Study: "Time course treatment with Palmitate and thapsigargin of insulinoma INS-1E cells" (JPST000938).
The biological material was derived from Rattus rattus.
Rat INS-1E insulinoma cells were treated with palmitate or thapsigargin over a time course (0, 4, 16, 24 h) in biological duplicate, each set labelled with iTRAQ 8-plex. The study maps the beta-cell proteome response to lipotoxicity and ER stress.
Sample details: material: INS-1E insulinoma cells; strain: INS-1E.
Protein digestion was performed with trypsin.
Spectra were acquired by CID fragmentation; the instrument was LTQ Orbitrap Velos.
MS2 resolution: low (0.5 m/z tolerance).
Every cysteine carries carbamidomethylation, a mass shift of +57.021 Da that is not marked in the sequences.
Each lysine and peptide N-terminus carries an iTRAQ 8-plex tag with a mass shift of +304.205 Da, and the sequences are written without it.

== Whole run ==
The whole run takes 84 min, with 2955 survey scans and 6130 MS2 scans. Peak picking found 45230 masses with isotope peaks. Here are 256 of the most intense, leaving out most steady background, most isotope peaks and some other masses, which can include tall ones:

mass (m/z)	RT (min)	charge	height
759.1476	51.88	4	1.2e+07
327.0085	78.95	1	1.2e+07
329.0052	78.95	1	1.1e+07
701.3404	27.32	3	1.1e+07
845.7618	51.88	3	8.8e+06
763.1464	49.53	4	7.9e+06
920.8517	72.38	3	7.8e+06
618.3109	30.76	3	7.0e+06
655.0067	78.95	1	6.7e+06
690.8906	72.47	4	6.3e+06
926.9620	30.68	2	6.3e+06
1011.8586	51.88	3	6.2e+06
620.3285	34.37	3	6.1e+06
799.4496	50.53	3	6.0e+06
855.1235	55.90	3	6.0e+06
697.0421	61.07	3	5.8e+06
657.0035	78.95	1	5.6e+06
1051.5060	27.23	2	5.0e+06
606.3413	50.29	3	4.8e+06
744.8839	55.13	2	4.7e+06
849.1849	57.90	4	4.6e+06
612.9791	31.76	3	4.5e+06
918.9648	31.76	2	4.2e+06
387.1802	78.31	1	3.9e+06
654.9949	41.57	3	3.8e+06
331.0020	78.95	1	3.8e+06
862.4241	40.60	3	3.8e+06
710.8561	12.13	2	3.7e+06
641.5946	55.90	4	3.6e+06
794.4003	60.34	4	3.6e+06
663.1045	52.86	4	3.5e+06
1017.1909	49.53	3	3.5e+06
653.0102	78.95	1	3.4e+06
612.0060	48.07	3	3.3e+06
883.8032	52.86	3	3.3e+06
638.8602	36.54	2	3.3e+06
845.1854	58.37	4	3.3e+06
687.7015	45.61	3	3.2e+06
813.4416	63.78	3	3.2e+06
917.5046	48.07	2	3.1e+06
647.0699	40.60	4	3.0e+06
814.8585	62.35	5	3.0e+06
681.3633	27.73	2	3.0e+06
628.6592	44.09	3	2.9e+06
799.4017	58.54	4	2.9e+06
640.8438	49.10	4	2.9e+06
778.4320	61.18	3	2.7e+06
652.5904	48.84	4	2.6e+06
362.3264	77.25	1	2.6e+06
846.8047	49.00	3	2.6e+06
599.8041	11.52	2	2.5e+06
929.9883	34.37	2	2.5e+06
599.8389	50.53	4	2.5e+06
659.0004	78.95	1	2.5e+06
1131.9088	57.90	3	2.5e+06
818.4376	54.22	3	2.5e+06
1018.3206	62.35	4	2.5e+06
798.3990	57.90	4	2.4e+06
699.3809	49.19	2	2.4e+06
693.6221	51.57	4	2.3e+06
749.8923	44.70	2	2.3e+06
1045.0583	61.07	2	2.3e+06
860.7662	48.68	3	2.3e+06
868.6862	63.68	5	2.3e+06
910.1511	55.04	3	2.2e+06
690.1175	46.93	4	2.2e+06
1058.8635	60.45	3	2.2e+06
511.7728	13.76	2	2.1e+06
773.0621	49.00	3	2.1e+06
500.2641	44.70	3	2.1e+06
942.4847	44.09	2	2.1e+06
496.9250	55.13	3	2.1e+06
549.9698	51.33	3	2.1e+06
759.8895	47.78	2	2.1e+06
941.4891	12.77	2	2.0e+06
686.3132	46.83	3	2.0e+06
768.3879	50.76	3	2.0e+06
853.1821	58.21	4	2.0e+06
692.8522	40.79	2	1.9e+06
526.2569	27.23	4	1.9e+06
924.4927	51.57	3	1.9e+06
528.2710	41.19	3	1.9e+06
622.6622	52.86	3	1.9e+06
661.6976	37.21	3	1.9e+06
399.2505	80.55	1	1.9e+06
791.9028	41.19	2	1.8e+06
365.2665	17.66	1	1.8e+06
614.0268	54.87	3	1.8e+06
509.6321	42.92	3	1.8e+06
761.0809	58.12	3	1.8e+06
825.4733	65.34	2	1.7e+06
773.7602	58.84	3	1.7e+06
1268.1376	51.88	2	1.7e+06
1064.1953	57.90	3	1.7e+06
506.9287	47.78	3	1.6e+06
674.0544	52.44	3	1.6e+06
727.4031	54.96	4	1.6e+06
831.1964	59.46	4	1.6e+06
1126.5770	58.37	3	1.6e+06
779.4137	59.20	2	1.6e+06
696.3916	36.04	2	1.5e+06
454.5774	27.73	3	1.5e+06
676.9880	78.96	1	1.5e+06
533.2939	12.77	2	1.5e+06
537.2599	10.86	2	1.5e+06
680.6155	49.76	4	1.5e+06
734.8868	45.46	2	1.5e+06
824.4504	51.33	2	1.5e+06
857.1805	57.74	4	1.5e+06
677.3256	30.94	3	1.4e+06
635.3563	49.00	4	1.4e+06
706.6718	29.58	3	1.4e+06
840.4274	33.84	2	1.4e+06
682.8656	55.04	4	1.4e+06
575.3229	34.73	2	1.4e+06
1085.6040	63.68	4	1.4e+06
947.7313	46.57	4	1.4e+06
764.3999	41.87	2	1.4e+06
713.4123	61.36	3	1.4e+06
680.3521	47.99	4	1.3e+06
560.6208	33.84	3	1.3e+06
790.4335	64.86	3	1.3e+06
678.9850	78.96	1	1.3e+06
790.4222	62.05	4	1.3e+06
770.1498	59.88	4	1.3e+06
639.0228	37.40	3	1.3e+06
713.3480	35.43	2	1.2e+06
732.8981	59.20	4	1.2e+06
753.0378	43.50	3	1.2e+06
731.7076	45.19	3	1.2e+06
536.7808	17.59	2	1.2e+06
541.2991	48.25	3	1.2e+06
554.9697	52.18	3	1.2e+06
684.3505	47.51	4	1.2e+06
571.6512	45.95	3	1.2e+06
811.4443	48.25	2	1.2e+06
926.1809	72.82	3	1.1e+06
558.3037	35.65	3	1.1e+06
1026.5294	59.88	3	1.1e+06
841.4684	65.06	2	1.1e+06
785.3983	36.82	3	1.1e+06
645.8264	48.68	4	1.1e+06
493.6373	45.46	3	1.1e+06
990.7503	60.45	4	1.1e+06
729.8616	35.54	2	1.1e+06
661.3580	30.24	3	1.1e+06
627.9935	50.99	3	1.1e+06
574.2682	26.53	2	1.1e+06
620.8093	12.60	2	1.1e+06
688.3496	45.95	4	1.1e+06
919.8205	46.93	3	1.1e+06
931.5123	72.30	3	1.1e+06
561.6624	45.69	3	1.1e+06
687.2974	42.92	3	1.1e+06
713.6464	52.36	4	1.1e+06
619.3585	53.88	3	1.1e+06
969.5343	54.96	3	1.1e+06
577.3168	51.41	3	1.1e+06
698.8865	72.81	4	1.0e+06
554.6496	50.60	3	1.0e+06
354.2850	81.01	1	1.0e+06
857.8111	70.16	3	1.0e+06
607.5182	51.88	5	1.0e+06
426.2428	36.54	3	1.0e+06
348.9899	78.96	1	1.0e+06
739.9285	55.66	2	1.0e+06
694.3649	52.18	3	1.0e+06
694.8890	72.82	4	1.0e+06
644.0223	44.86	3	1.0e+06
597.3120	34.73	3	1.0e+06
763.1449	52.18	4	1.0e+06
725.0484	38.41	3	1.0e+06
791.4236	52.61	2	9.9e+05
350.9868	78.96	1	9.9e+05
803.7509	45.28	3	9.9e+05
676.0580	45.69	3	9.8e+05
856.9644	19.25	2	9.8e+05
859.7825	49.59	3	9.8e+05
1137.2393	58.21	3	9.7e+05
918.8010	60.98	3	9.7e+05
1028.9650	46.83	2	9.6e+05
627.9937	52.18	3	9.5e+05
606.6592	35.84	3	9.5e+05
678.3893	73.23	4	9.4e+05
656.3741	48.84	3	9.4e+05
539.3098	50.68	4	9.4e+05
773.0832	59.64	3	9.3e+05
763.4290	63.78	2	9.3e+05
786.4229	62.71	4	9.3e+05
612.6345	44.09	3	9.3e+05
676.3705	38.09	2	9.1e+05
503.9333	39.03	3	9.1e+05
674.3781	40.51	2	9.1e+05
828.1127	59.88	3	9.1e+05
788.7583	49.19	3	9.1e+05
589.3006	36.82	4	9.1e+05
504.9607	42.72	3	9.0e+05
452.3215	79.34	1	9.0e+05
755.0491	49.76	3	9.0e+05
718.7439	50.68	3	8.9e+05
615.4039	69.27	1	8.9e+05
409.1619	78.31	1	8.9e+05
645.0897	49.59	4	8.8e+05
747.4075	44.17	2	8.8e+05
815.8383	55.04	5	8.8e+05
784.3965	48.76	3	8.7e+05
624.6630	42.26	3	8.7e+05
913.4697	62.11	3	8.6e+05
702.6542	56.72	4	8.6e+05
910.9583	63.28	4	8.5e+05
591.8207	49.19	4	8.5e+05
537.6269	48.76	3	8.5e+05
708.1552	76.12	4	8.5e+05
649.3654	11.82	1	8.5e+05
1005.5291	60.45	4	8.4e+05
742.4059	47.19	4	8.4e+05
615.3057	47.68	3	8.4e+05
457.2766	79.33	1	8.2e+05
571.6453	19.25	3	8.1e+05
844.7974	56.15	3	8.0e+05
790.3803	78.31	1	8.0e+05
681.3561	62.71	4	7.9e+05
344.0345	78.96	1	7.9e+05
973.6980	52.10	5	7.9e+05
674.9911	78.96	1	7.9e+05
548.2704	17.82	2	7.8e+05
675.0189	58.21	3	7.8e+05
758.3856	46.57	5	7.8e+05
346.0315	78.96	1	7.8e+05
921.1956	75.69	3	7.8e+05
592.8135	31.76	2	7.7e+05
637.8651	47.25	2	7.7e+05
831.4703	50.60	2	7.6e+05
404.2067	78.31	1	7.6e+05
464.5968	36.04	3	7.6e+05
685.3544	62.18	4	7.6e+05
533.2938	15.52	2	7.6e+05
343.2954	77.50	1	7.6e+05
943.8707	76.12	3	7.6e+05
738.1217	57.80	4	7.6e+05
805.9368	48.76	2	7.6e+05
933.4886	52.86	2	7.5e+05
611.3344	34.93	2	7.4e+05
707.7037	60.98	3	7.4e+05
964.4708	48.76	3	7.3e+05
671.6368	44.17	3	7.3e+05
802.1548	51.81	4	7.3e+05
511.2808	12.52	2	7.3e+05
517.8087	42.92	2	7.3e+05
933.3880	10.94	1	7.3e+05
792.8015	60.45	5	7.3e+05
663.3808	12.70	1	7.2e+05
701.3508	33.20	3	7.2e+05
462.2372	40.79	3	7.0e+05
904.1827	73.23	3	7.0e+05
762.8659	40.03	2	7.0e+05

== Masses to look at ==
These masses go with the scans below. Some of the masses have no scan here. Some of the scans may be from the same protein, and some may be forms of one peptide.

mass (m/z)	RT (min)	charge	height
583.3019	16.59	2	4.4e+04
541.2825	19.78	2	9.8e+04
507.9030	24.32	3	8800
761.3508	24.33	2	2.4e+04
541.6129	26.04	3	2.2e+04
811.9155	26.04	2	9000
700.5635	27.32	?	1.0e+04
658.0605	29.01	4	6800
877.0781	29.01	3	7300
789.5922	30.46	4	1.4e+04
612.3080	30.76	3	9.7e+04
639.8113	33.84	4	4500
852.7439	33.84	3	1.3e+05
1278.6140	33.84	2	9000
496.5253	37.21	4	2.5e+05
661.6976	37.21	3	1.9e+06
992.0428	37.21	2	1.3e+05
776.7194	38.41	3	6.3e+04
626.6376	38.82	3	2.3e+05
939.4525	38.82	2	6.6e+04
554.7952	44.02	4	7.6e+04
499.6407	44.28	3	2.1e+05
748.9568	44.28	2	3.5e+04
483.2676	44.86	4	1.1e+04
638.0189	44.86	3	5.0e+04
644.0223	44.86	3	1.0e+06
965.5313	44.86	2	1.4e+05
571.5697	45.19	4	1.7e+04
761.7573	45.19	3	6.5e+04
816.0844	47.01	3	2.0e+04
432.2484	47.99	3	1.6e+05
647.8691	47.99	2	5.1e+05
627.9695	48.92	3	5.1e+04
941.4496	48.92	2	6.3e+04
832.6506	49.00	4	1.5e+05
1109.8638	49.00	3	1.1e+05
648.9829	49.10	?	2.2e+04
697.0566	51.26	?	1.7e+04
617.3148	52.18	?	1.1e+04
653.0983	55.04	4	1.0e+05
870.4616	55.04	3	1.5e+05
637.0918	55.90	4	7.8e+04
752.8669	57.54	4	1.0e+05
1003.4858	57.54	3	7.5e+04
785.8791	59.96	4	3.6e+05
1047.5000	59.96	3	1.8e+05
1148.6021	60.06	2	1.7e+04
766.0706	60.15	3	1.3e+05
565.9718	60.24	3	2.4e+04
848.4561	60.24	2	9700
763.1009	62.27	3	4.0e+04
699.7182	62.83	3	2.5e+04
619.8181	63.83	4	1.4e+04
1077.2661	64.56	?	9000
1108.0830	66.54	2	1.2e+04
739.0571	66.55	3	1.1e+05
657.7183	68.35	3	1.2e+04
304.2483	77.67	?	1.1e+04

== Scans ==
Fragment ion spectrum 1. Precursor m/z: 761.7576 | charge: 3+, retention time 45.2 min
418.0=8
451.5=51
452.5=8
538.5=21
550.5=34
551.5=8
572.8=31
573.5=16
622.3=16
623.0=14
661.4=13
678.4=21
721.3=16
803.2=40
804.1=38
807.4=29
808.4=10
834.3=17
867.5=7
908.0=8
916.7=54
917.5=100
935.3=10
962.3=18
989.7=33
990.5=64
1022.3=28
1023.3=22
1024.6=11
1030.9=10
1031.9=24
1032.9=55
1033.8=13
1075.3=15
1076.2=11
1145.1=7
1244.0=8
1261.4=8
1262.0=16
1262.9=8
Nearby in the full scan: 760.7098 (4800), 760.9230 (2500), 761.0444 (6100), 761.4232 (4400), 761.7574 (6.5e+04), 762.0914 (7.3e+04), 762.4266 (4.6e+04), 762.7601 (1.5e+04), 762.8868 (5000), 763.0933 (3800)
Ranked matches:
* DETALQLSVSQEQVK [very strong]
Ions assigned:
* 451.5 = y1
* 452.5 = y1 13C
* 538.5 = b7^2
* 550.5 = y2
* 551.5 = y2 13C
* 572.8 = b8-H2O^2
* 622.3 = a3 or b9-H2O^2
* 661.4 = y9^2 or y3-NH3
* 678.4 = y3
* 721.3 = b4
* 803.2 = b12^2
* 807.4 = y4
* 808.4 = y4 13C
* 834.3 = b5
* 867.5 = b13^2
* 908.0 = b14-H2O^2
* 916.7 = b14^2
* 935.3 = y5
* 962.3 = b6
* 1022.3 = y6
* 1023.3 = y6 13C
* 1261.4 = b9

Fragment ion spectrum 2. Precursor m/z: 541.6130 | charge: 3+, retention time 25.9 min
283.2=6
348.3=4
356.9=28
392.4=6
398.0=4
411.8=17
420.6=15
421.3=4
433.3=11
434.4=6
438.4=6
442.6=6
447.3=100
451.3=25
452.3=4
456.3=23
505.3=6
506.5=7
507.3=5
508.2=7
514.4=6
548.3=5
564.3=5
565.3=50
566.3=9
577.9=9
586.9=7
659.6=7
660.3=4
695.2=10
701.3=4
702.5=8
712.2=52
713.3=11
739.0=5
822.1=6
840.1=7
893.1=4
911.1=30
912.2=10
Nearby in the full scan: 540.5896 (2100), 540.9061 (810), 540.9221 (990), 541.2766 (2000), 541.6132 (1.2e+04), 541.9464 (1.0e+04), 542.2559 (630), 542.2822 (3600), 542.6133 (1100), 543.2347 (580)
Ranked matches:
* DGDM[Oxidation]TAFNK [very strong]
Ions assigned:
* 283.2 = y2^2
* 356.9 = y3^2
* 411.8 = b5-H2O^2
* 420.6 = b5^2
* 442.6 = y5^2
* 447.3 = b6-H2O^2
* 451.3 = y1
* 452.3 = y1 13C
* 456.3 = b6^2
* 548.3 = y2-NH3
* 564.3 = a3
* 565.3 = y2
* 566.3 = y2 13C
* 577.9 = b8-H2O^2
* 586.9 = b8^2
* 695.2 = y3-NH3
* 712.2 = y3
* 713.3 = y3 13C
* 840.1 = b5
* 911.1 = b6
* 912.2 = b6 13C

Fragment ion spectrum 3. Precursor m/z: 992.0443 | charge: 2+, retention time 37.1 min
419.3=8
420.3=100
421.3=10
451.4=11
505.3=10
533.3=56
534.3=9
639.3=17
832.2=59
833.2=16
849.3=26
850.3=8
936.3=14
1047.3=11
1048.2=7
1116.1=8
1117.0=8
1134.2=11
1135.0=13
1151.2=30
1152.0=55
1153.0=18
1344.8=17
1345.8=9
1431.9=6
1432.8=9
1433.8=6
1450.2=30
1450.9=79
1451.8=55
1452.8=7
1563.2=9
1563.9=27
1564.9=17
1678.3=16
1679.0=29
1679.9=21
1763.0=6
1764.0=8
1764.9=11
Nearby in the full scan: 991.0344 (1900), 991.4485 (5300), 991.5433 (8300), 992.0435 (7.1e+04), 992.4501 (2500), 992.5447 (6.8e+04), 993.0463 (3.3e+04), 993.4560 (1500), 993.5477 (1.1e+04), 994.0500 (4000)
Ranked matches:
* DIPSDSQSPISTK [very strong]
Ions assigned:
* 420.3 = b1
* 421.3 = b1 13C
* 451.4 = y1
* 505.3 = a2
* 533.3 = b2
* 534.3 = b2 13C
* 639.3 = y3
* 832.2 = b5
* 833.2 = b5 13C
* 849.3 = y5
* 850.3 = y5 13C
* 936.3 = y6
* 1047.3 = b7
* 1048.2 = b7 13C
* 1152.0 = y8
* 1153.0 = y8 13C
* 1344.8 = b10
* 1345.8 = b10 13C
* 1431.9 = b11
* 1432.8 = y11-H2O
* 1450.9 = y11
* 1451.8 = y11 13C
* 1563.9 = y12
* 1564.9 = y12 13C

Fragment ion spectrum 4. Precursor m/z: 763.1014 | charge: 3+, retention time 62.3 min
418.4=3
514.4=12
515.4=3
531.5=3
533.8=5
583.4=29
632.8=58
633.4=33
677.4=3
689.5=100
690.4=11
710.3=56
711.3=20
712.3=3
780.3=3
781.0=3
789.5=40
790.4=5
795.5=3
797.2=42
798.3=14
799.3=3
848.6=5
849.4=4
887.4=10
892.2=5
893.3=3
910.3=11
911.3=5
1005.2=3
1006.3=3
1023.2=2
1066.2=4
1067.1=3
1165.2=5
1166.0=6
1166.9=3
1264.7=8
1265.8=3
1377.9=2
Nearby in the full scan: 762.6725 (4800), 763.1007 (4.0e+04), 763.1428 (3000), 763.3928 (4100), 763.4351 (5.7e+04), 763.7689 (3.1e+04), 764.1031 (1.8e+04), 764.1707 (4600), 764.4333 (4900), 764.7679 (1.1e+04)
Ranked matches:
* LLGSM[Oxidation]DEVVLLSPVPELR [very strong]
Ions assigned:
* 514.4 = y4
* 515.4 = y4 13C
* 583.4 = b8^2
* 632.8 = b9^2
* 689.5 = b10^2
* 710.3 = y6
* 711.3 = y6 13C
* 789.5 = b12^2
* 797.2 = y7
* 798.3 = y7 13C
* 887.4 = b14^2
* 910.3 = y8
* 911.3 = y8 13C
* 1066.2 = b7
* 1067.1 = b7 13C
* 1165.2 = b8
* 1264.7 = b9
* 1265.8 = b9 13C

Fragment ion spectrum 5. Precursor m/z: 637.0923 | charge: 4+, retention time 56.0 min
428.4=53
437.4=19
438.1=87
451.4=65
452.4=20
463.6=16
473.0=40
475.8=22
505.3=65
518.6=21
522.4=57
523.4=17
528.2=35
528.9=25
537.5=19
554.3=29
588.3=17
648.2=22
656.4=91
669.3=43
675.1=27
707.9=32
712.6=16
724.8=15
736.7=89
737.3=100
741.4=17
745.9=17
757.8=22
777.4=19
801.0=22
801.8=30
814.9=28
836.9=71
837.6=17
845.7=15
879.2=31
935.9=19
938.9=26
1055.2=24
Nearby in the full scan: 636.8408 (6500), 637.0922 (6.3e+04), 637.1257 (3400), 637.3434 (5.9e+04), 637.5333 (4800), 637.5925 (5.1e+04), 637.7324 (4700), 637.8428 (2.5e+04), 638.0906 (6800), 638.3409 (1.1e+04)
Ranked matches:
* SLPAS[Dehydrated]LAEPDFVM[Oxidation]TDFAK [very weak]
* S[Dehydrated]LPASLAEPDFVM[Oxidation]TDFAK [very weak]
Positional isomers that this scan does not fully resolve.
Ions assigned for the leading candidate:
* 451.4 = y1
* 452.4 = y1 13C
* 505.3 = b2
* 522.4 = y2
* 523.4 = y2 13C
* 669.3 = y3
* 707.9 = b11^2
* 745.9 = y10^2
* 757.8 = b12^2
* 845.7 = y12^2
* 938.9 = b15^2

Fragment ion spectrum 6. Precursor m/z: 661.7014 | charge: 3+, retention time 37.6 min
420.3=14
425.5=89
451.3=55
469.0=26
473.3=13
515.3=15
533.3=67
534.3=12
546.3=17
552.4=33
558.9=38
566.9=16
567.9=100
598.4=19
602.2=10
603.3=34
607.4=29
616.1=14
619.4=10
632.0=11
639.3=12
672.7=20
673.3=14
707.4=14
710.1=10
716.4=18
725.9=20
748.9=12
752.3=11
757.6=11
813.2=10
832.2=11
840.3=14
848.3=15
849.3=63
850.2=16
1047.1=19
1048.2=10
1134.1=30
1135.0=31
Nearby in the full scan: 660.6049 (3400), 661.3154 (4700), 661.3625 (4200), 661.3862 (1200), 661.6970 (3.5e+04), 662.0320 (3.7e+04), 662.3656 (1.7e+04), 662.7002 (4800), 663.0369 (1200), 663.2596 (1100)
The same neutral mass as scan 3, in a different charge state and at about the same time. Shared peaks include scan 3's b1, b2, y1, y3 and y5.
Ranked matches:
* DIPSDSQSPISTK [very strong]
Ions assigned:
* 420.3 = b1
* 425.5 = y5^2
* 451.3 = y1
* 469.0 = y6^2
* 515.3 = b2-H2O or b7-H2O^2
* 533.3 = b2
* 534.3 = b2 13C
* 552.4 = y2
* 558.9 = b8-H2O^2
* 567.9 = b8^2
* 602.2 = a3
* 607.4 = b9-H2O^2
* 616.1 = b9^2
* 639.3 = y3
* 672.7 = b10^2
* 707.4 = b11-H2O^2
* 716.4 = b11^2
* 725.9 = y11^2
* 752.3 = y4
* 849.3 = y5
* 850.2 = y5 13C

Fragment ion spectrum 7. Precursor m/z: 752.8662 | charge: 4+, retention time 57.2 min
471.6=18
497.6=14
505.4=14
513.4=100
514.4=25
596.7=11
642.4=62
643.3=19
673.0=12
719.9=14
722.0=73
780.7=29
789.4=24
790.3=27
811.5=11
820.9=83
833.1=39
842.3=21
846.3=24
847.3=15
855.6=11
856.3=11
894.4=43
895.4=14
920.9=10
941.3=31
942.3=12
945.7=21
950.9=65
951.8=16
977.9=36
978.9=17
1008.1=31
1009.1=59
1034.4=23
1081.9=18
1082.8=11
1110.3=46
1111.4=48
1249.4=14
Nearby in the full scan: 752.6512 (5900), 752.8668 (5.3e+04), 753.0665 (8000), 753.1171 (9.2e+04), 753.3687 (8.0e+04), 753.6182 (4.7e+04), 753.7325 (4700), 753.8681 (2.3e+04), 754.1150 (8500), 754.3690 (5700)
Ranked matches:
* CTYLVLDEADRM[Oxidation]LDM[Oxidation]GFEPQIR [very strong]
Ions assigned:
* 513.4 = y4
* 514.4 = y4 13C
* 642.4 = y5
* 643.3 = y5 13C
* 789.4 = y6
* 820.9 = b11^2 or y13^2
* 842.3 = b4
* 846.3 = y7
* 847.3 = y7 13C
* 856.3 = y14^2
* 894.4 = b12^2
* 920.9 = y15^2
* 941.3 = b5
* 942.3 = b5 13C
* 950.9 = b13^2
* 977.9 = y16^2
* 1034.4 = y17^2
* 1081.9 = b15^2
* 1110.3 = b16^2

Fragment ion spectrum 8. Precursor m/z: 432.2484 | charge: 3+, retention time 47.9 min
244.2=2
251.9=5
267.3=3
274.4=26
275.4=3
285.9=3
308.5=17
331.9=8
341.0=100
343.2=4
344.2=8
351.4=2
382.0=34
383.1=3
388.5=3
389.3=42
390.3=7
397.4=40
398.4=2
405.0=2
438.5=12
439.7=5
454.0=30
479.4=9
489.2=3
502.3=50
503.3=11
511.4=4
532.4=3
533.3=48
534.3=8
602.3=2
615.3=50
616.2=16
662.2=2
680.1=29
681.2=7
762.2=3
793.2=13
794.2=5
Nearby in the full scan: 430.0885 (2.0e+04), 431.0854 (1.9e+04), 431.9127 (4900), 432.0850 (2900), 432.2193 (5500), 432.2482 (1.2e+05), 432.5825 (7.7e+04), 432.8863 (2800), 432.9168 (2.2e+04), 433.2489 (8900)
Ranked matches:
* DIM[Oxidation]LIDVR [very strong]
Ions assigned:
* 251.9 = y4^2
* 274.4 = y2
* 308.5 = y5^2
* 382.0 = y6^2
* 389.3 = y3
* 390.3 = y3 13C
* 397.4 = b4^2
* 438.5 = y7^2
* 454.0 = b5^2
* 502.3 = y4
* 503.3 = y4 13C
* 511.4 = b6^2
* 533.3 = b2
* 534.3 = b2 13C
* 615.3 = y5
* 616.2 = y5 13C
* 680.1 = b3
* 681.2 = b3 13C
* 793.2 = b4
* 794.2 = b4 13C

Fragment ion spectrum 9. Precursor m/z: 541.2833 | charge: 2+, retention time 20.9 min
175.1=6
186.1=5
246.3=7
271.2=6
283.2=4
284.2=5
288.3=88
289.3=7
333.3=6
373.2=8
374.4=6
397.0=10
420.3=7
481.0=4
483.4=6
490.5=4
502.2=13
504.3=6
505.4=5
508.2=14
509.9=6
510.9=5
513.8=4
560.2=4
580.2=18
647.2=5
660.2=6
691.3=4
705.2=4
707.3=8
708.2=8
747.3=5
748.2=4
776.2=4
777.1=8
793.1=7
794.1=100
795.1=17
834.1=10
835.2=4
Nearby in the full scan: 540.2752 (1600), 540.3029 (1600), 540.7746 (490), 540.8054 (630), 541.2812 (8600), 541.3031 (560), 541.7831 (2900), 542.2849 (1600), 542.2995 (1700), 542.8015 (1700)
Ranked matches: unassigned

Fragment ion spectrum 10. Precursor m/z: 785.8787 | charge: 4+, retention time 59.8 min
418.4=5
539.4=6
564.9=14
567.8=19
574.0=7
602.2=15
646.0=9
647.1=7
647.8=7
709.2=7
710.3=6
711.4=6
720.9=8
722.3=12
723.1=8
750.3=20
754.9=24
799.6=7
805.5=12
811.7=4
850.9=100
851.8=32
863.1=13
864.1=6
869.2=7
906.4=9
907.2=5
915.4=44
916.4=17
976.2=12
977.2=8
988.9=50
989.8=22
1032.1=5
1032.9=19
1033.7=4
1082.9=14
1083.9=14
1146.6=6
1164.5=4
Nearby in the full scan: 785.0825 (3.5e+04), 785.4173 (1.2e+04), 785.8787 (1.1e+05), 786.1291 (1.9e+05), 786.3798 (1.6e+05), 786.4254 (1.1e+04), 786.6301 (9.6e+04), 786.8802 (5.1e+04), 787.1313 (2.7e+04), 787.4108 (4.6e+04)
Ranked matches: no reliable match

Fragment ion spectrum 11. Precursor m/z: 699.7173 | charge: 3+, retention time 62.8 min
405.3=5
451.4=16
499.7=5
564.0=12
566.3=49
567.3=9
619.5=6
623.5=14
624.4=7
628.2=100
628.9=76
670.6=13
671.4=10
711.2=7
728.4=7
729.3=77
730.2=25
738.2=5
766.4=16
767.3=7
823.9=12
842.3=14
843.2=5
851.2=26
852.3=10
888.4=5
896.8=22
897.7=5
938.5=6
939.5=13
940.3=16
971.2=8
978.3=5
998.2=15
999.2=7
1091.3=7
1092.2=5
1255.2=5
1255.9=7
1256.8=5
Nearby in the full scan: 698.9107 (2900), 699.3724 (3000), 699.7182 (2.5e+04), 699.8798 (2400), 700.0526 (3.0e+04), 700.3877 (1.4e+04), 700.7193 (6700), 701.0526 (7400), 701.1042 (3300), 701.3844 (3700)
Ranked matches:
* HLSLGSVQM[Oxidation]CGVGK [strong]
Ions assigned:
* 451.4 = y1
* 499.7 = b7^2
* 564.0 = b8^2
* 628.2 = b9-H2O^2
* 728.4 = y11^2
* 823.9 = b13^2
* 971.2 = y6
* 998.2 = b7
* 999.2 = b7 13C

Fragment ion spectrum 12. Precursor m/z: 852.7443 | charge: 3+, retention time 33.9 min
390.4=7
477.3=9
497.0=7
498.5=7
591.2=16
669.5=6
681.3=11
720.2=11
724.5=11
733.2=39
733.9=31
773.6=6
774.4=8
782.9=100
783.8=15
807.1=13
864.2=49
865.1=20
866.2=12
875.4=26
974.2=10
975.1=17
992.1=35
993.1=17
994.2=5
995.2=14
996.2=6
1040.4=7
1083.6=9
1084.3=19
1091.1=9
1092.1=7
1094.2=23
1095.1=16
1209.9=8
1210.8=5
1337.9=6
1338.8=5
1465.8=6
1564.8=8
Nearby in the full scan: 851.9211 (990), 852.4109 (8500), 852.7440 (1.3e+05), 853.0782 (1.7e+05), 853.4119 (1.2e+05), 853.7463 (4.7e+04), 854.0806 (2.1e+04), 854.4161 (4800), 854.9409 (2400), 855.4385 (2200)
Ranked matches:
* TFQGQEVDQQVQGSENSSQR [very strong]
Ions assigned:
* 477.3 = y4
* 497.0 = y9^2
* 591.2 = y5
* 681.3 = b3
* 720.2 = y6
* 733.2 = b10^2
* 773.6 = b11-H2O^2
* 782.9 = b11^2
* 807.1 = y7
* 864.2 = y8
* 865.1 = y8 13C
* 875.4 = b13^2
* 974.2 = y9-H2O or b15-H2O^2
* 975.1 = y9-NH3 or b15-NH3^2
* 992.1 = y9
* 993.1 = y9 13C
* 995.2 = b6
* 996.2 = b6 13C
* 1040.4 = b16^2
* 1084.3 = b17^2
* 1091.1 = y10
* 1092.1 = y10 13C
* 1094.2 = b7
* 1095.1 = b7 13C

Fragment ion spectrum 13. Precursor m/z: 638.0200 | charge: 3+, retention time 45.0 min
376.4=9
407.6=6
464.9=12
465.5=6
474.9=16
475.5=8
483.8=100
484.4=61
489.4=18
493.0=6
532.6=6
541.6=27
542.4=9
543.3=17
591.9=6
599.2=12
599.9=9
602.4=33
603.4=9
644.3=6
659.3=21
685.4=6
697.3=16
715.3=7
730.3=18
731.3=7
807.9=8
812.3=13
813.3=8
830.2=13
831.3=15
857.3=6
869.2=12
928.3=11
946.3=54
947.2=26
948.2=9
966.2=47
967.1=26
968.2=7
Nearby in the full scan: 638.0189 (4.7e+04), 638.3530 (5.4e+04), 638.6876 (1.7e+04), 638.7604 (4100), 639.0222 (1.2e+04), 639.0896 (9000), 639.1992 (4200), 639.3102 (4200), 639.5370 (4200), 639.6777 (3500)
Ranked matches: no peptide assigned

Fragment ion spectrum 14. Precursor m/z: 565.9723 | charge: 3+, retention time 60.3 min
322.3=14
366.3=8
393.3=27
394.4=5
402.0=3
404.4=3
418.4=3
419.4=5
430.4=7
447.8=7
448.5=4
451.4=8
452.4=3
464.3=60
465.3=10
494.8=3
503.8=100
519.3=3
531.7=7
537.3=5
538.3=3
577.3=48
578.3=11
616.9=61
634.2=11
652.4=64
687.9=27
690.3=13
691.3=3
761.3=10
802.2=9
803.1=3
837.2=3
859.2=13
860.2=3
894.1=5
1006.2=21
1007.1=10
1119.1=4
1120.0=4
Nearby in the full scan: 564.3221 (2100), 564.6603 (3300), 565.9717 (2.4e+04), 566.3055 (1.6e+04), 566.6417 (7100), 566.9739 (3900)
Ranked matches:
* VDDPAGM[Oxidation]LLAAFR [very strong]
Ions assigned:
* 322.3 = y2
* 393.3 = y3
* 394.4 = y3 13C
* 419.4 = y7^2
* 447.8 = y8^2
* 464.3 = y4
* 465.3 = y4 13C
* 494.8 = b7-H2O^2
* 503.8 = b7^2
* 519.3 = b2
* 531.7 = y10^2
* 577.3 = y5
* 578.3 = y5 13C
* 616.9 = b9^2
* 634.2 = b3
* 652.4 = b10^2
* 687.9 = b11^2
* 690.3 = y6
* 691.3 = y6 13C
* 761.3 = b12^2
* 802.2 = b5
* 803.1 = b5 13C
* 837.2 = y7
* 859.2 = b6
* 860.2 = b6 13C
* 1006.2 = b7
* 1007.1 = b7 13C

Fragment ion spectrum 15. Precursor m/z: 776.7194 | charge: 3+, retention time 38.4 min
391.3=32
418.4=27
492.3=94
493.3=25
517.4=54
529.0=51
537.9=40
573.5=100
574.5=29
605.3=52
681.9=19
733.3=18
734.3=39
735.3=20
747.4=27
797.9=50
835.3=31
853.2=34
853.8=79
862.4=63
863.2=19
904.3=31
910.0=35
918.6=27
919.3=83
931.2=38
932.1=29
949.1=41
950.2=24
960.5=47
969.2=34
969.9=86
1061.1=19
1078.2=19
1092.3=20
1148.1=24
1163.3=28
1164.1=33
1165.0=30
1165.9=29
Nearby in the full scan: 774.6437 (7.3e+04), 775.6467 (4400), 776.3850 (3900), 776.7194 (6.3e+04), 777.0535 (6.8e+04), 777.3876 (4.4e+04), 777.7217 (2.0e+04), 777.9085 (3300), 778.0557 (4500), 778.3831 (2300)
Ranked matches:
* LVSEGNSTASENTEITSER [very strong]
Ions assigned:
* 391.3 = y3
* 418.4 = b1 or y7^2
* 492.3 = y4
* 493.3 = y4 13C
* 517.4 = b2
* 573.5 = b9-H2O^2
* 605.3 = y5
* 733.3 = b4
* 734.3 = y6
* 735.3 = y6 13C
* 747.4 = b12^2
* 797.9 = b13^2
* 835.3 = y7
* 862.4 = b14^2
* 904.3 = b6
* 910.0 = b15-H2O^2
* 919.3 = b15^2
* 960.5 = b16-H2O^2
* 969.9 = b16^2
* 1163.3 = b9

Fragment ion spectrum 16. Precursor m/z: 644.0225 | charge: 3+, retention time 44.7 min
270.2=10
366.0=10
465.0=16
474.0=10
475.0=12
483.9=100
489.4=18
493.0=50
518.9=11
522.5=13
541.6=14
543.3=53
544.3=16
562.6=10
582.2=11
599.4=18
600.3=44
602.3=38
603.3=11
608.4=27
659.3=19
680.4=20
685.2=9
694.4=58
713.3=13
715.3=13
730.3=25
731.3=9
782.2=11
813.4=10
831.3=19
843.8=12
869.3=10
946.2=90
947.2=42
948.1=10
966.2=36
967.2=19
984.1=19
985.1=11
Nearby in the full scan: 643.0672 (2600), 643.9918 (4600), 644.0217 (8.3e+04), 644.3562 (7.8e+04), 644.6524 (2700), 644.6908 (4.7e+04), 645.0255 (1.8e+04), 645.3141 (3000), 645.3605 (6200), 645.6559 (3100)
Ranked matches:
* ALIGATDPGDATPGTIR [very strong]
Ions assigned:
* 489.4 = b2
* 493.0 = y10^2
* 522.5 = b8^2
* 543.3 = y5
* 544.3 = y5 13C
* 599.4 = b10-H2O^2
* 602.3 = b3
* 603.3 = b3 13C
* 608.4 = b10^2
* 659.3 = b4
* 685.2 = b12-H2O^2
* 694.4 = b12^2
* 715.3 = y7
* 730.3 = b5
* 731.3 = b5 13C
* 831.3 = b6
* 869.3 = b16-H2O^2 or y9-H2O
* 946.2 = b7
* 947.2 = b7 13C

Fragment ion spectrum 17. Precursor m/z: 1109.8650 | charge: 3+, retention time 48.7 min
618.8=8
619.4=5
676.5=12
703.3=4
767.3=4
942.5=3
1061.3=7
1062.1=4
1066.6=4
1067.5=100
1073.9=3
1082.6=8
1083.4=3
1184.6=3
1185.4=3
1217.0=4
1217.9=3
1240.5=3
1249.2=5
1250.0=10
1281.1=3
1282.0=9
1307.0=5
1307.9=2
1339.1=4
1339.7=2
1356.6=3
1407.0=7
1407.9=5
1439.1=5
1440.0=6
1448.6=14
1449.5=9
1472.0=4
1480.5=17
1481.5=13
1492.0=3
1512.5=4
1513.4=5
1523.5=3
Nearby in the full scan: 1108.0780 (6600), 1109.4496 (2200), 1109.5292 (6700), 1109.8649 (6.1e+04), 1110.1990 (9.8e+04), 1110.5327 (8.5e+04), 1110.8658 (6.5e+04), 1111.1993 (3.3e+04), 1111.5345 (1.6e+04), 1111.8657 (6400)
Ranked matches:
* M[Oxidation]TVDESGQLVSCSM[Oxidation]DDTVRYTNLTLR [strong]
Ions assigned:
* 618.8 = y10^2
* 676.5 = y11^2
* 767.3 = b4
* 1281.1 = y22^2
* 1356.6 = b21^2
* 1448.6 = y12-H2O
* 1449.5 = y12-H2O 13C

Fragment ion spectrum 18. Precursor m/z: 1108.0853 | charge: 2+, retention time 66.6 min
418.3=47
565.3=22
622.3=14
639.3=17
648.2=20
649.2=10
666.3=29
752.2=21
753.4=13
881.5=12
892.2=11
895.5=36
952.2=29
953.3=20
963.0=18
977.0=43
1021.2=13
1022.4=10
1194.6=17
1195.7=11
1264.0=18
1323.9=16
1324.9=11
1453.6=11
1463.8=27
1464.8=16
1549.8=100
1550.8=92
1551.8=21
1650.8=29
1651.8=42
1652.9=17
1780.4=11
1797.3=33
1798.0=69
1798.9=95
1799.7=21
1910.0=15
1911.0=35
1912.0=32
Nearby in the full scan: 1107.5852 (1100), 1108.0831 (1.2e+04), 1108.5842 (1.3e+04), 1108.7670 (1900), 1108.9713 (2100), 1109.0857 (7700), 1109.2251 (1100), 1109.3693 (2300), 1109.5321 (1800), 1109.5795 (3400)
Ranked matches:
* IFTPEELEAEIGRYPF [very strong]
Ions assigned:
* 418.3 = b1
* 565.3 = b2
* 622.3 = y5-NH3
* 639.3 = y5
* 648.2 = b3-H2O
* 649.2 = b3-H2O 13C
* 666.3 = b3
* 752.2 = y6
* 753.4 = y6 13C
* 881.5 = y7
* 892.2 = b5
* 895.5 = b13^2
* 952.2 = y8
* 953.3 = y8 13C
* 977.0 = b14^2
* 1194.6 = y10
* 1195.7 = y10 13C
* 1323.9 = y11
* 1324.9 = y11 13C
* 1463.8 = b10
* 1464.8 = b10 13C
* 1549.8 = y13
* 1550.8 = y13 13C
* 1650.8 = y14
* 1798.0 = y15
* 1798.9 = y15 13C

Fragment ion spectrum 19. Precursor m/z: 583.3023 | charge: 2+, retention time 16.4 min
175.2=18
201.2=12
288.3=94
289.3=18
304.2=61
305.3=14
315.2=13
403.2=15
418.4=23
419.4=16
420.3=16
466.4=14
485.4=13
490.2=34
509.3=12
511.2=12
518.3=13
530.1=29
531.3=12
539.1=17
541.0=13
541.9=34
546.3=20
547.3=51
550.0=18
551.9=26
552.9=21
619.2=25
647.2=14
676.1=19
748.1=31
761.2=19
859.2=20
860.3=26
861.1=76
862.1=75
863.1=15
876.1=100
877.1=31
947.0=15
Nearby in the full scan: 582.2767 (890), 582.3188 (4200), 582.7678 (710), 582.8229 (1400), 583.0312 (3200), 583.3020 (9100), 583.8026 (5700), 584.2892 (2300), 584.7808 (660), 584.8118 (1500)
Ranked matches:
* LEEGEER [strong]
* LEEEADR [very weak]
The fragments do not clearly separate these candidates.
Ions assigned for the leading candidate:
* 175.2 = y1
* 304.2 = y2
* 418.4 = b1
* 490.2 = y4
* 547.3 = b2
* 619.2 = y5
* 748.1 = y6

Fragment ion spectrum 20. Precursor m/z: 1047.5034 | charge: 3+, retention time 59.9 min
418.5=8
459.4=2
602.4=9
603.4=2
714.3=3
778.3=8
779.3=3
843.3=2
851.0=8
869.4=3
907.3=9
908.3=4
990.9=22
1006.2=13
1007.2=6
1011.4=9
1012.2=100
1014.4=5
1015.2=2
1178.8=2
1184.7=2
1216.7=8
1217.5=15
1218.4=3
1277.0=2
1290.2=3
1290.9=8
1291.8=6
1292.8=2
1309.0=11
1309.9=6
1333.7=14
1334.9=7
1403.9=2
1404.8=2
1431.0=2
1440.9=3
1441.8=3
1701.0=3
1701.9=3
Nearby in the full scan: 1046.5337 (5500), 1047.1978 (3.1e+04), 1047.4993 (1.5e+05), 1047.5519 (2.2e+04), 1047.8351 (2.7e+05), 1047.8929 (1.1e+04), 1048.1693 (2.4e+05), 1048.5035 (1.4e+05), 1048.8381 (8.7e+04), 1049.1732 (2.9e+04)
Ranked matches:
* ICDP[Oxidation]GLTSFEPEALGNLVEGM[Oxidation]DFHR [very weak]
* ICDP[Oxidation]GLTSFEPEALGNLVEGMDFH[Oxidation]R [very weak]
Positional isomers that this scan does not fully resolve.
Ions assigned for the leading candidate:
* 418.5 = b1
* 459.4 = y3
* 778.3 = y6
* 779.3 = y6 13C
* 851.0 = y15^2
* 869.4 = b13^2
* 1006.2 = y8
* 1007.2 = y8 13C
* 1011.4 = b16^2
* 1216.7 = y10-NH3
* 1290.9 = y11
* 1291.8 = y11 13C
* 1403.9 = y12
* 1404.8 = y12 13C
* 1440.9 = b10
* 1441.8 = b10 13C
* 1701.0 = y15
* 1701.9 = y15 13C

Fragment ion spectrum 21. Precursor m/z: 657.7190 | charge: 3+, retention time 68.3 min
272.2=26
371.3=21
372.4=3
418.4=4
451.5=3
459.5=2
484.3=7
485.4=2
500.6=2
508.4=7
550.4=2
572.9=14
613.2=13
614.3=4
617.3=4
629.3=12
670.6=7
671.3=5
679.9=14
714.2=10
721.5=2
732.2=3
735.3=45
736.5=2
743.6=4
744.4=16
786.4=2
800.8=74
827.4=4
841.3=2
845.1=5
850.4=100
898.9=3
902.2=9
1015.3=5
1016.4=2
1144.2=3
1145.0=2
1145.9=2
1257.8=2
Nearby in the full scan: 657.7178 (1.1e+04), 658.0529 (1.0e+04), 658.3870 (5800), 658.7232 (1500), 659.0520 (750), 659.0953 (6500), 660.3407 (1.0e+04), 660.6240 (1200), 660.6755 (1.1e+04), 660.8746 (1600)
Ranked matches:
* IAQDLGLELTELVPR [very strong]
Ions assigned:
* 272.2 = y2
* 371.3 = y3
* 372.4 = y3 13C
* 484.3 = y4
* 485.4 = y4 13C
* 508.4 = b7^2
* 572.9 = b8^2
* 613.2 = y5
* 614.3 = y5 13C
* 617.3 = b3
* 629.3 = b9^2
* 679.9 = b10^2
* 714.2 = y6
* 732.2 = b4
* 735.3 = b11-H2O^2
* 744.4 = b11^2
* 800.8 = b12^2
* 850.4 = b13^2
* 898.9 = b14^2
* 902.2 = b6
* 1257.8 = b9

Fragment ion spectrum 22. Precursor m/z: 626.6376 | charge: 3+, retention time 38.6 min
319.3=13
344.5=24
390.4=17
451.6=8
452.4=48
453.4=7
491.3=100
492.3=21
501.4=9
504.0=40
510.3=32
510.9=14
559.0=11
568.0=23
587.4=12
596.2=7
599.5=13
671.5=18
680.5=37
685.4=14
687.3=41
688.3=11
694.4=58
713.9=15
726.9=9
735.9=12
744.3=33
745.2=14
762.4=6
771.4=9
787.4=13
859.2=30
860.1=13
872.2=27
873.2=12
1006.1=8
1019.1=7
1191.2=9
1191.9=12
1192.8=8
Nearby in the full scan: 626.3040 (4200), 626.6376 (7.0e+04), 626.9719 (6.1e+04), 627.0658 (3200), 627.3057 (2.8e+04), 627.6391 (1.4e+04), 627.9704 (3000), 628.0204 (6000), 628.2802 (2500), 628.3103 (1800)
Ranked matches:
* FYEQM[Oxidation]N[Deamidated]GPVTAGSR [strong]
Ions assigned:
* 319.3 = y3
* 344.5 = y7^2
* 390.4 = y4
* 452.4 = b1
* 453.4 = b1 13C
* 491.3 = y5
* 492.3 = y5 13C
* 504.0 = y10^2
* 510.3 = b5^2
* 568.0 = y11^2
* 587.4 = a2 or b7-H2O^2
* 596.2 = b7^2
* 685.4 = b9-H2O^2
* 687.3 = y7
* 688.3 = y7 13C
* 694.4 = b9^2
* 713.9 = y13^2
* 735.9 = b10-H2O^2
* 744.3 = y8 or b3
* 771.4 = b11-H2O^2
* 859.2 = y9
* 860.1 = y9 13C
* 872.2 = b4
* 873.2 = b4 13C

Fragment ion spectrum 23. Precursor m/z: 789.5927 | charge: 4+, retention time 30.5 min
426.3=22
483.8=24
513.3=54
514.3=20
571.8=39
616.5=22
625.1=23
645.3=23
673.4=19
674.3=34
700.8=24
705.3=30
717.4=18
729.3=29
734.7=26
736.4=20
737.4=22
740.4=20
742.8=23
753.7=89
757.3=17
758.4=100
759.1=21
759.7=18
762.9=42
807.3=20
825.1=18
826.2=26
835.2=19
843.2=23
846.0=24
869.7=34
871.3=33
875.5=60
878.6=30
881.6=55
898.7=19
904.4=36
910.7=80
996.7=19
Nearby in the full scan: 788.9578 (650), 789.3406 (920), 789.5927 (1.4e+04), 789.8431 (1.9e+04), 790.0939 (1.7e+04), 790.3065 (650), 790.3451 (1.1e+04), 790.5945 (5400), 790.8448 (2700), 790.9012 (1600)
Ranked matches:
* H[Oxidation]CDSINSDFGSESGGGGDSGSGPSASPGPR [very weak]
* HCDSINSDFGSESGGGGDSGSGP[Oxidation]SASPGPR [very weak]
Positional isomers that this scan does not fully resolve.
Ions assigned for the leading candidate:
* 426.3 = y4
* 513.3 = y5
* 514.3 = y5 13C
* 705.3 = a3

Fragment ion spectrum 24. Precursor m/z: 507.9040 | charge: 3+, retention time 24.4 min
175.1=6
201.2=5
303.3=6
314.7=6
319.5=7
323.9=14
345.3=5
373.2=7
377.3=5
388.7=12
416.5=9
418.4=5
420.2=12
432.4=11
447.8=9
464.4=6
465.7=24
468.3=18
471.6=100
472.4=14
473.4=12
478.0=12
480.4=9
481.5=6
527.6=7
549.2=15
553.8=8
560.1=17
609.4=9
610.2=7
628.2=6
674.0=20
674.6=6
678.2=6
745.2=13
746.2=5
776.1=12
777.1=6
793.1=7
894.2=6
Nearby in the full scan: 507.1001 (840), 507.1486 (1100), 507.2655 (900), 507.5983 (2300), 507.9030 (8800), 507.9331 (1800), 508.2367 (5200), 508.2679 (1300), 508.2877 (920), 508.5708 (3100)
Ranked matches:
* YCTDDM[Oxidation]LQR [very strong]
Ions assigned:
* 175.1 = y1
* 303.3 = y2
* 416.5 = y3
* 447.8 = y7^2
* 468.3 = b1
* 471.6 = b5-H2O^2
* 480.4 = b5^2
* 553.8 = b6^2
* 628.2 = b2
* 678.2 = y5
* 894.2 = y7

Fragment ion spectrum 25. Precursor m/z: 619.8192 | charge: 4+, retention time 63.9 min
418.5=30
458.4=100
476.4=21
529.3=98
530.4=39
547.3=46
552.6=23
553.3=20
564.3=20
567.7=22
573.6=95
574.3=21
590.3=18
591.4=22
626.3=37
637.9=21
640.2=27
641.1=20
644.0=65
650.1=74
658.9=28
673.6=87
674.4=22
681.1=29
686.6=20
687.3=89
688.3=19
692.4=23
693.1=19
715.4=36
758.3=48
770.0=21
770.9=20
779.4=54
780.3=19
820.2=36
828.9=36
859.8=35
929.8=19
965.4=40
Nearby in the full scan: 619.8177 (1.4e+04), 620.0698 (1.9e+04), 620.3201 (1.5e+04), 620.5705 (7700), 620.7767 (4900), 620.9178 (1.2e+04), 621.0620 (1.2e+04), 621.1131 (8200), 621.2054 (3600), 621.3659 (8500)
Ranked matches: no peptide assigned

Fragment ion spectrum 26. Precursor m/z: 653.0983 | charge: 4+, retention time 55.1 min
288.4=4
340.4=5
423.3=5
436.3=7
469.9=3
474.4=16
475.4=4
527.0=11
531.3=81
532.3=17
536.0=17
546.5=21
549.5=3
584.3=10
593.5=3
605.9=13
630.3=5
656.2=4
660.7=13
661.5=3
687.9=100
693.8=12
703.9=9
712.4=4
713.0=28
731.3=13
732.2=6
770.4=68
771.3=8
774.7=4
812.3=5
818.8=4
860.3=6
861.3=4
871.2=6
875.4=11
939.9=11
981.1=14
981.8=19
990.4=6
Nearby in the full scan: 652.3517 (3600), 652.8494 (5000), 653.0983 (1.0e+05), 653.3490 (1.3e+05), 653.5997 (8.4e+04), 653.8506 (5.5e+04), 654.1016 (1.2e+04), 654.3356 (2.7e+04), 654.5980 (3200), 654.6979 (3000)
Ranked matches:
* TADHAAPEITLDPLETVGGEIR [very strong]
Ions assigned:
* 436.3 = b6^2
* 474.4 = y4
* 475.4 = y4 13C
* 531.3 = y5
* 532.3 = y5 13C
* 536.0 = y10^2
* 584.3 = y11-H2O^2
* 593.5 = y11^2
* 605.9 = b9^2
* 630.3 = y6
* 656.2 = b10^2
* 703.9 = b11-H2O^2
* 713.0 = b11^2
* 731.3 = y7
* 732.2 = y7 13C
* 770.4 = b12^2
* 812.3 = y15-H2O^2
* 818.8 = b13^2
* 860.3 = y8
* 861.3 = y8 13C
* 871.2 = b6
* 875.4 = b14^2
* 939.9 = b15^2
* 990.4 = b16^2

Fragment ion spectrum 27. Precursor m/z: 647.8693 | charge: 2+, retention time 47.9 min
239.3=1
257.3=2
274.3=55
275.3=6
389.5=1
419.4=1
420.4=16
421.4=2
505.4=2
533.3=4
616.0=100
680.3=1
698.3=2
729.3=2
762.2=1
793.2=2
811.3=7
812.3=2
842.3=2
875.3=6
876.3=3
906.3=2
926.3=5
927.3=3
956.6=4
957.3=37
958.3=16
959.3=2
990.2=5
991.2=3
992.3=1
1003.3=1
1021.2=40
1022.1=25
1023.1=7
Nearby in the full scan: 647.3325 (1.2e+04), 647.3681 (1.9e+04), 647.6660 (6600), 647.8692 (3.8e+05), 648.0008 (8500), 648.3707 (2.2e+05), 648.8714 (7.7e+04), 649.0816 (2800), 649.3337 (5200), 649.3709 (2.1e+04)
Ranked matches:
* DIM[Oxidation]LIDVR [very strong]
Ions assigned:
* 274.3 = y2
* 420.4 = b1
* 421.4 = b1 13C
* 533.3 = b2
* 875.3 = y7
* 876.3 = y7 13C
* 906.3 = b5

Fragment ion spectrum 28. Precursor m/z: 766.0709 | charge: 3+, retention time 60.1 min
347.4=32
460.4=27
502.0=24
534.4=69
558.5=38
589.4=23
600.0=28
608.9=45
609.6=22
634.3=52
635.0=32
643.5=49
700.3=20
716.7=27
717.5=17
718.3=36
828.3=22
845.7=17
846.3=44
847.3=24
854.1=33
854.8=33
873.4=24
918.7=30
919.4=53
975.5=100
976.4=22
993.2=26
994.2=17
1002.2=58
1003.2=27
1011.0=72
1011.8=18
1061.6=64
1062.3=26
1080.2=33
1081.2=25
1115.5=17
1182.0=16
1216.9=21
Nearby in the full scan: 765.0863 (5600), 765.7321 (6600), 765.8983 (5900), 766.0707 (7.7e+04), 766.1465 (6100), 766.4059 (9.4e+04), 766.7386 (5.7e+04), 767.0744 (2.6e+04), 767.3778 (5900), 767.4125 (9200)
Ranked matches:
* TQPLEELTSFQEEIATR [very strong]
Ions assigned:
* 347.4 = y3
* 460.4 = y4
* 502.0 = b6^2
* 534.4 = b2
* 589.4 = y5
* 600.0 = b8-H2O^2
* 608.9 = b8^2
* 643.5 = b9-H2O^2
* 700.3 = y6-H2O
* 718.3 = y6
* 828.3 = y7-H2O
* 846.3 = y7
* 847.3 = y7 13C
* 854.8 = b12^2
* 873.4 = b5
* 919.4 = b13^2
* 975.5 = b14^2
* 1002.2 = b15-H2O^2 or b6
* 1011.0 = b15^2
* 1061.6 = b16^2
* 1115.5 = b7

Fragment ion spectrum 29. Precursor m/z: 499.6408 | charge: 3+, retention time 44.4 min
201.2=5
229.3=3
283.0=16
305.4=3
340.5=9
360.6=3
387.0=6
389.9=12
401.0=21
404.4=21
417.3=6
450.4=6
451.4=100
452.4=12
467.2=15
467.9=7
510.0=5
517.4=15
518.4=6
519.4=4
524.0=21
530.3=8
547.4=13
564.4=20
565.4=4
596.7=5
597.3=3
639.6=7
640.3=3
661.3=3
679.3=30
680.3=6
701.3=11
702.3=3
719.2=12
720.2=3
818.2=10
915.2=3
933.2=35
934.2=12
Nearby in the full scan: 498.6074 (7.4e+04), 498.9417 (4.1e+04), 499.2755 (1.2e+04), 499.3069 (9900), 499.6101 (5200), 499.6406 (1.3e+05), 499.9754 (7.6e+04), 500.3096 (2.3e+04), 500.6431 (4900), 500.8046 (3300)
Ranked matches:
* VIN[Deamidated]SVDIK [strong]
Ions assigned:
* 283.0 = y2^2
* 340.5 = y3^2
* 389.9 = y4^2
* 401.0 = b5-H2O^2
* 404.4 = b1
* 451.4 = y1
* 452.4 = y1 13C
* 467.2 = b6^2
* 517.4 = b2
* 518.4 = b2 13C
* 524.0 = b7^2
* 547.4 = y7^2
* 564.4 = y2
* 565.4 = y2 13C
* 661.3 = y3-H2O
* 679.3 = y3
* 680.3 = y3 13C
* 701.3 = b4-H2O
* 702.3 = b4-H2O 13C
* 719.2 = b4
* 720.2 = b4 13C
* 818.2 = b5
* 933.2 = b6
* 934.2 = b6 13C

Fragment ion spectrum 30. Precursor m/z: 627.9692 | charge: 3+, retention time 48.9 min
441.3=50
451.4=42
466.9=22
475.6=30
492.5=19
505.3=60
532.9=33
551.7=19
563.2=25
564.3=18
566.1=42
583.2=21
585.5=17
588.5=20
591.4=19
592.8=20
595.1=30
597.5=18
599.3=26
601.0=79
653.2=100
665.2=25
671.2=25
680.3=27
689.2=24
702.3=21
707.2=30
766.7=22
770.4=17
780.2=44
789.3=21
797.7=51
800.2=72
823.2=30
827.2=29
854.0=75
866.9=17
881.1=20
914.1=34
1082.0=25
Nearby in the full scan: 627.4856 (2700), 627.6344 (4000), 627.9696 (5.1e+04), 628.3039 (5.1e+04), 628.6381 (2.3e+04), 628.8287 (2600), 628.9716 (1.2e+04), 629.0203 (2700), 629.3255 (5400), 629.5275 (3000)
Ranked matches:
* SICDTSNFSDYIR [very strong]
Ions assigned:
* 451.4 = y3
* 475.6 = b6-H2O^2
* 505.3 = b2
* 551.7 = y9^2
* 566.1 = y4
* 653.2 = y5
* 665.2 = b3
* 680.3 = y11-H2O^2
* 689.2 = y11^2
* 707.2 = b10-H2O^2
* 780.2 = b4
* 797.7 = b11^2
* 800.2 = y6
* 854.0 = b12^2
* 881.1 = b5
* 914.1 = y7

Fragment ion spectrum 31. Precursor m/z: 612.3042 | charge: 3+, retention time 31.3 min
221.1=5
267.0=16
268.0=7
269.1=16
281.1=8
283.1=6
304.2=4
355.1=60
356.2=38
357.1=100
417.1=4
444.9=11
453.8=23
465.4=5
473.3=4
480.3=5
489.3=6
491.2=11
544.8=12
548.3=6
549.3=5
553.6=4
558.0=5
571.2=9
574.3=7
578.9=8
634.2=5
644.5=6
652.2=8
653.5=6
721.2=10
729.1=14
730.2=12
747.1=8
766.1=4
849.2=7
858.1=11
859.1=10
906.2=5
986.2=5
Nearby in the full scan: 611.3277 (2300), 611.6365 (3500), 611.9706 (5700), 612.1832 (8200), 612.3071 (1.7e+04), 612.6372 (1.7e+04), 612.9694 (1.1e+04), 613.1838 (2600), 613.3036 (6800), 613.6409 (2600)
Ranked matches: unknown

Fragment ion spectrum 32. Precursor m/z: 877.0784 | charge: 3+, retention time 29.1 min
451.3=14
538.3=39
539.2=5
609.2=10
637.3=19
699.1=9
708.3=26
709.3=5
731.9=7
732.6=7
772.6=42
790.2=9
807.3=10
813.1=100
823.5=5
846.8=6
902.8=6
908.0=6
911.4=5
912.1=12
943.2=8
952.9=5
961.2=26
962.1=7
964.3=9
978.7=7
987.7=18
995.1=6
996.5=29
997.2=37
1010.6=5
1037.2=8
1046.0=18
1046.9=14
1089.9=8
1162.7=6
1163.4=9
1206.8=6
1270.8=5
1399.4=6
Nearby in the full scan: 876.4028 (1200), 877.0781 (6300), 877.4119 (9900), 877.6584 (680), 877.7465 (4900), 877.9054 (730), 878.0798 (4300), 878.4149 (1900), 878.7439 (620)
Ranked matches:
* CGSPSDSSTSEM[Oxidation]M[Oxidation]EVAVSK [very strong]
Ions assigned:
* 451.3 = y1
* 538.3 = y2
* 539.2 = y2 13C
* 609.2 = b3
* 637.3 = y3
* 708.3 = y4
* 709.3 = y4 13C
* 807.3 = y5
* 902.8 = b14-H2O^2
* 912.1 = b14^2
* 961.2 = b15^2
* 987.7 = b16-H2O^2
* 997.2 = b16^2
* 1089.9 = b18^2
* 1399.4 = b11

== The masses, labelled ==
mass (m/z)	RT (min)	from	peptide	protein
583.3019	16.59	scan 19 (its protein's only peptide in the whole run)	LEEGEER	Dab2ip (rests on one peptide)
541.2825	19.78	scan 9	not assigned	-
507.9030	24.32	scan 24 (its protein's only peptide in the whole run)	YCTDDM[Oxidation]LQR	Dhx32 (rests on one peptide)
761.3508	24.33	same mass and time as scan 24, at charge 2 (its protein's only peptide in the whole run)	YCTDDM[Oxidation]LQR	Dhx32 (rests on one peptide)
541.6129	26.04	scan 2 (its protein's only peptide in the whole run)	DGDM[Oxidation]TAFNK	Eif4enif1 (rests on one peptide)
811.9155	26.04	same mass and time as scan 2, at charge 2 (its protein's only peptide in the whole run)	DGDM[Oxidation]TAFNK	Eif4enif1 (rests on one peptide)
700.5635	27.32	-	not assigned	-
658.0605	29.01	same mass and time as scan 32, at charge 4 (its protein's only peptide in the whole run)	CGSPSDSSTSEM[Oxidation]M[Oxidation]EVAVSK	Akt2 (rests on one peptide)
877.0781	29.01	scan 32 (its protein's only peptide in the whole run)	CGSPSDSSTSEM[Oxidation]M[Oxidation]EVAVSK	Akt2 (rests on one peptide)
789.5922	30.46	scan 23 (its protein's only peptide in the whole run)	H[Oxidation]CDSINSDFGSESGGGGDSGSGPSASPGPR (only a guess)	Nek9, if the peptide is right (rests on one peptide)
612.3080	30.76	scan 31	not assigned	-
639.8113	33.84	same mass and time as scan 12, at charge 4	TFQGQEVDQQVQGSENSSQR	Mki67
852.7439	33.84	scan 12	TFQGQEVDQQVQGSENSSQR	Mki67
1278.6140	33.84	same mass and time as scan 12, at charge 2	TFQGQEVDQQVQGSENSSQR	Mki67
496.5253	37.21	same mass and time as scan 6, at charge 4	DIPSDSQSPISTK	Mybbp1a
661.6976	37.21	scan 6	DIPSDSQSPISTK	Mybbp1a
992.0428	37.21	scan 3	DIPSDSQSPISTK	Mybbp1a
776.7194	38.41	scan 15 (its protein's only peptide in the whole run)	LVSEGNSTASENTEITSER	Rsf1 (rests on one peptide)
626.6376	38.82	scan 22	FYEQM[Oxidation]N[Deamidated]GPVTAGSR	Eef1d
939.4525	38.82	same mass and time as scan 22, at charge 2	FYEQM[Oxidation]N[Deamidated]GPVTAGSR	Eef1d
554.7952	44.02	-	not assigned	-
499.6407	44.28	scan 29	VIN[Deamidated]SVDIK	Wdr1
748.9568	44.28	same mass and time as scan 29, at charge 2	VIN[Deamidated]SVDIK	Wdr1
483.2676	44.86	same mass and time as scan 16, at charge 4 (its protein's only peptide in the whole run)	ALIGATDPGDATPGTIR	Nme3 (rests on one peptide)
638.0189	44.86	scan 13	not assigned	-
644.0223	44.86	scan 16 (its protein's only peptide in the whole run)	ALIGATDPGDATPGTIR	Nme3 (rests on one peptide)
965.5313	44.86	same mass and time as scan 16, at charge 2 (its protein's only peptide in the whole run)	ALIGATDPGDATPGTIR	Nme3 (rests on one peptide)
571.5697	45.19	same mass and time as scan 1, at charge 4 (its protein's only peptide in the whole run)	DETALQLSVSQEQVK	Trip11 (rests on one peptide)
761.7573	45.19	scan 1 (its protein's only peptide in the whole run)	DETALQLSVSQEQVK	Trip11 (rests on one peptide)
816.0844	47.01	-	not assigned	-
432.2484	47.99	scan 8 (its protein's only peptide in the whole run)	DIM[Oxidation]LIDVR	Tstd3 (rests on one peptide)
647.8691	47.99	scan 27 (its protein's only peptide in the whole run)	DIM[Oxidation]LIDVR	Tstd3 (rests on one peptide)
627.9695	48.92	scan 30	SICDTSNFSDYIR	Uba1
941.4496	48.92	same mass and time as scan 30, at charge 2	SICDTSNFSDYIR	Uba1
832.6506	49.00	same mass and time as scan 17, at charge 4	M[Oxidation]TVDESGQLVSCSM[Oxidation]DDTVRYTNLTLR	Wdr1
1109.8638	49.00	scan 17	M[Oxidation]TVDESGQLVSCSM[Oxidation]DDTVRYTNLTLR	Wdr1
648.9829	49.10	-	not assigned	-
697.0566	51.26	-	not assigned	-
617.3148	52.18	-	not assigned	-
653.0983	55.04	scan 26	TADHAAPEITLDPLETVGGEIR	Hectd4
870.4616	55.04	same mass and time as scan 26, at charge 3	TADHAAPEITLDPLETVGGEIR	Hectd4
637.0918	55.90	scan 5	SLPAS[Dehydrated]LAEPDFVM[Oxidation]TDFAK (only a guess)	Uba1, if the peptide is right
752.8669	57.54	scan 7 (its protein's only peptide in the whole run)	CTYLVLDEADRM[Oxidation]LDM[Oxidation]GFEPQIR	Ddx17 (rests on one peptide)
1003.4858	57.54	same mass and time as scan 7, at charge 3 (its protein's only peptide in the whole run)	CTYLVLDEADRM[Oxidation]LDM[Oxidation]GFEPQIR	Ddx17 (rests on one peptide)
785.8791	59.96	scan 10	not assigned	-
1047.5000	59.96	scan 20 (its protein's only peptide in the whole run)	ICDP[Oxidation]GLTSFEPEALGNLVEGM[Oxidation]DFHR (only a guess)	Camk2b, if the peptide is right (rests on one peptide)
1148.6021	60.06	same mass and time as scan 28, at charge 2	TQPLEELTSFQEEIATR	Mki67
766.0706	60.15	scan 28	TQPLEELTSFQEEIATR	Mki67
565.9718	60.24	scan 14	VDDPAGM[Oxidation]LLAAFR	Tapbp
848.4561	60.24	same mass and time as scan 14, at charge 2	VDDPAGM[Oxidation]LLAAFR	Tapbp
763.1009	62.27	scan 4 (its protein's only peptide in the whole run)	LLGSM[Oxidation]DEVVLLSPVPELR	Anapc1 (rests on one peptide)
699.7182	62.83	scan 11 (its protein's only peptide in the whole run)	HLSLGSVQM[Oxidation]CGVGK	Agl (rests on one peptide)
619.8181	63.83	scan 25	not assigned	-
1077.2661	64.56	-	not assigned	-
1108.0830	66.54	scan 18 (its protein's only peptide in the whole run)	IFTPEELEAEIGRYPF	Hspa13 (rests on one peptide)
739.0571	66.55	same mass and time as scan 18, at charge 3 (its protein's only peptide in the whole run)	IFTPEELEAEIGRYPF	Hspa13 (rests on one peptide)
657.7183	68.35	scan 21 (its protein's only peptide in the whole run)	IAQDLGLELTELVPR	Pcdha12 (rests on one peptide)
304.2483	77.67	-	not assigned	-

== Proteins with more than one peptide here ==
- Scans 12 and 28: 2 peptides of Marker of proliferation Ki-67 (Mki67, D4A0Y6, Rattus norvegicus). These scans cover residues 851-870 and 2568-2584 of its 3121 residues.
- Scans 17 and 29: 2 peptides of WD repeat-containing protein 1 (Wdr1, Q5RKI0, Rattus norvegicus). These scans cover residues 148-155 and 371-396 of its 606 residues.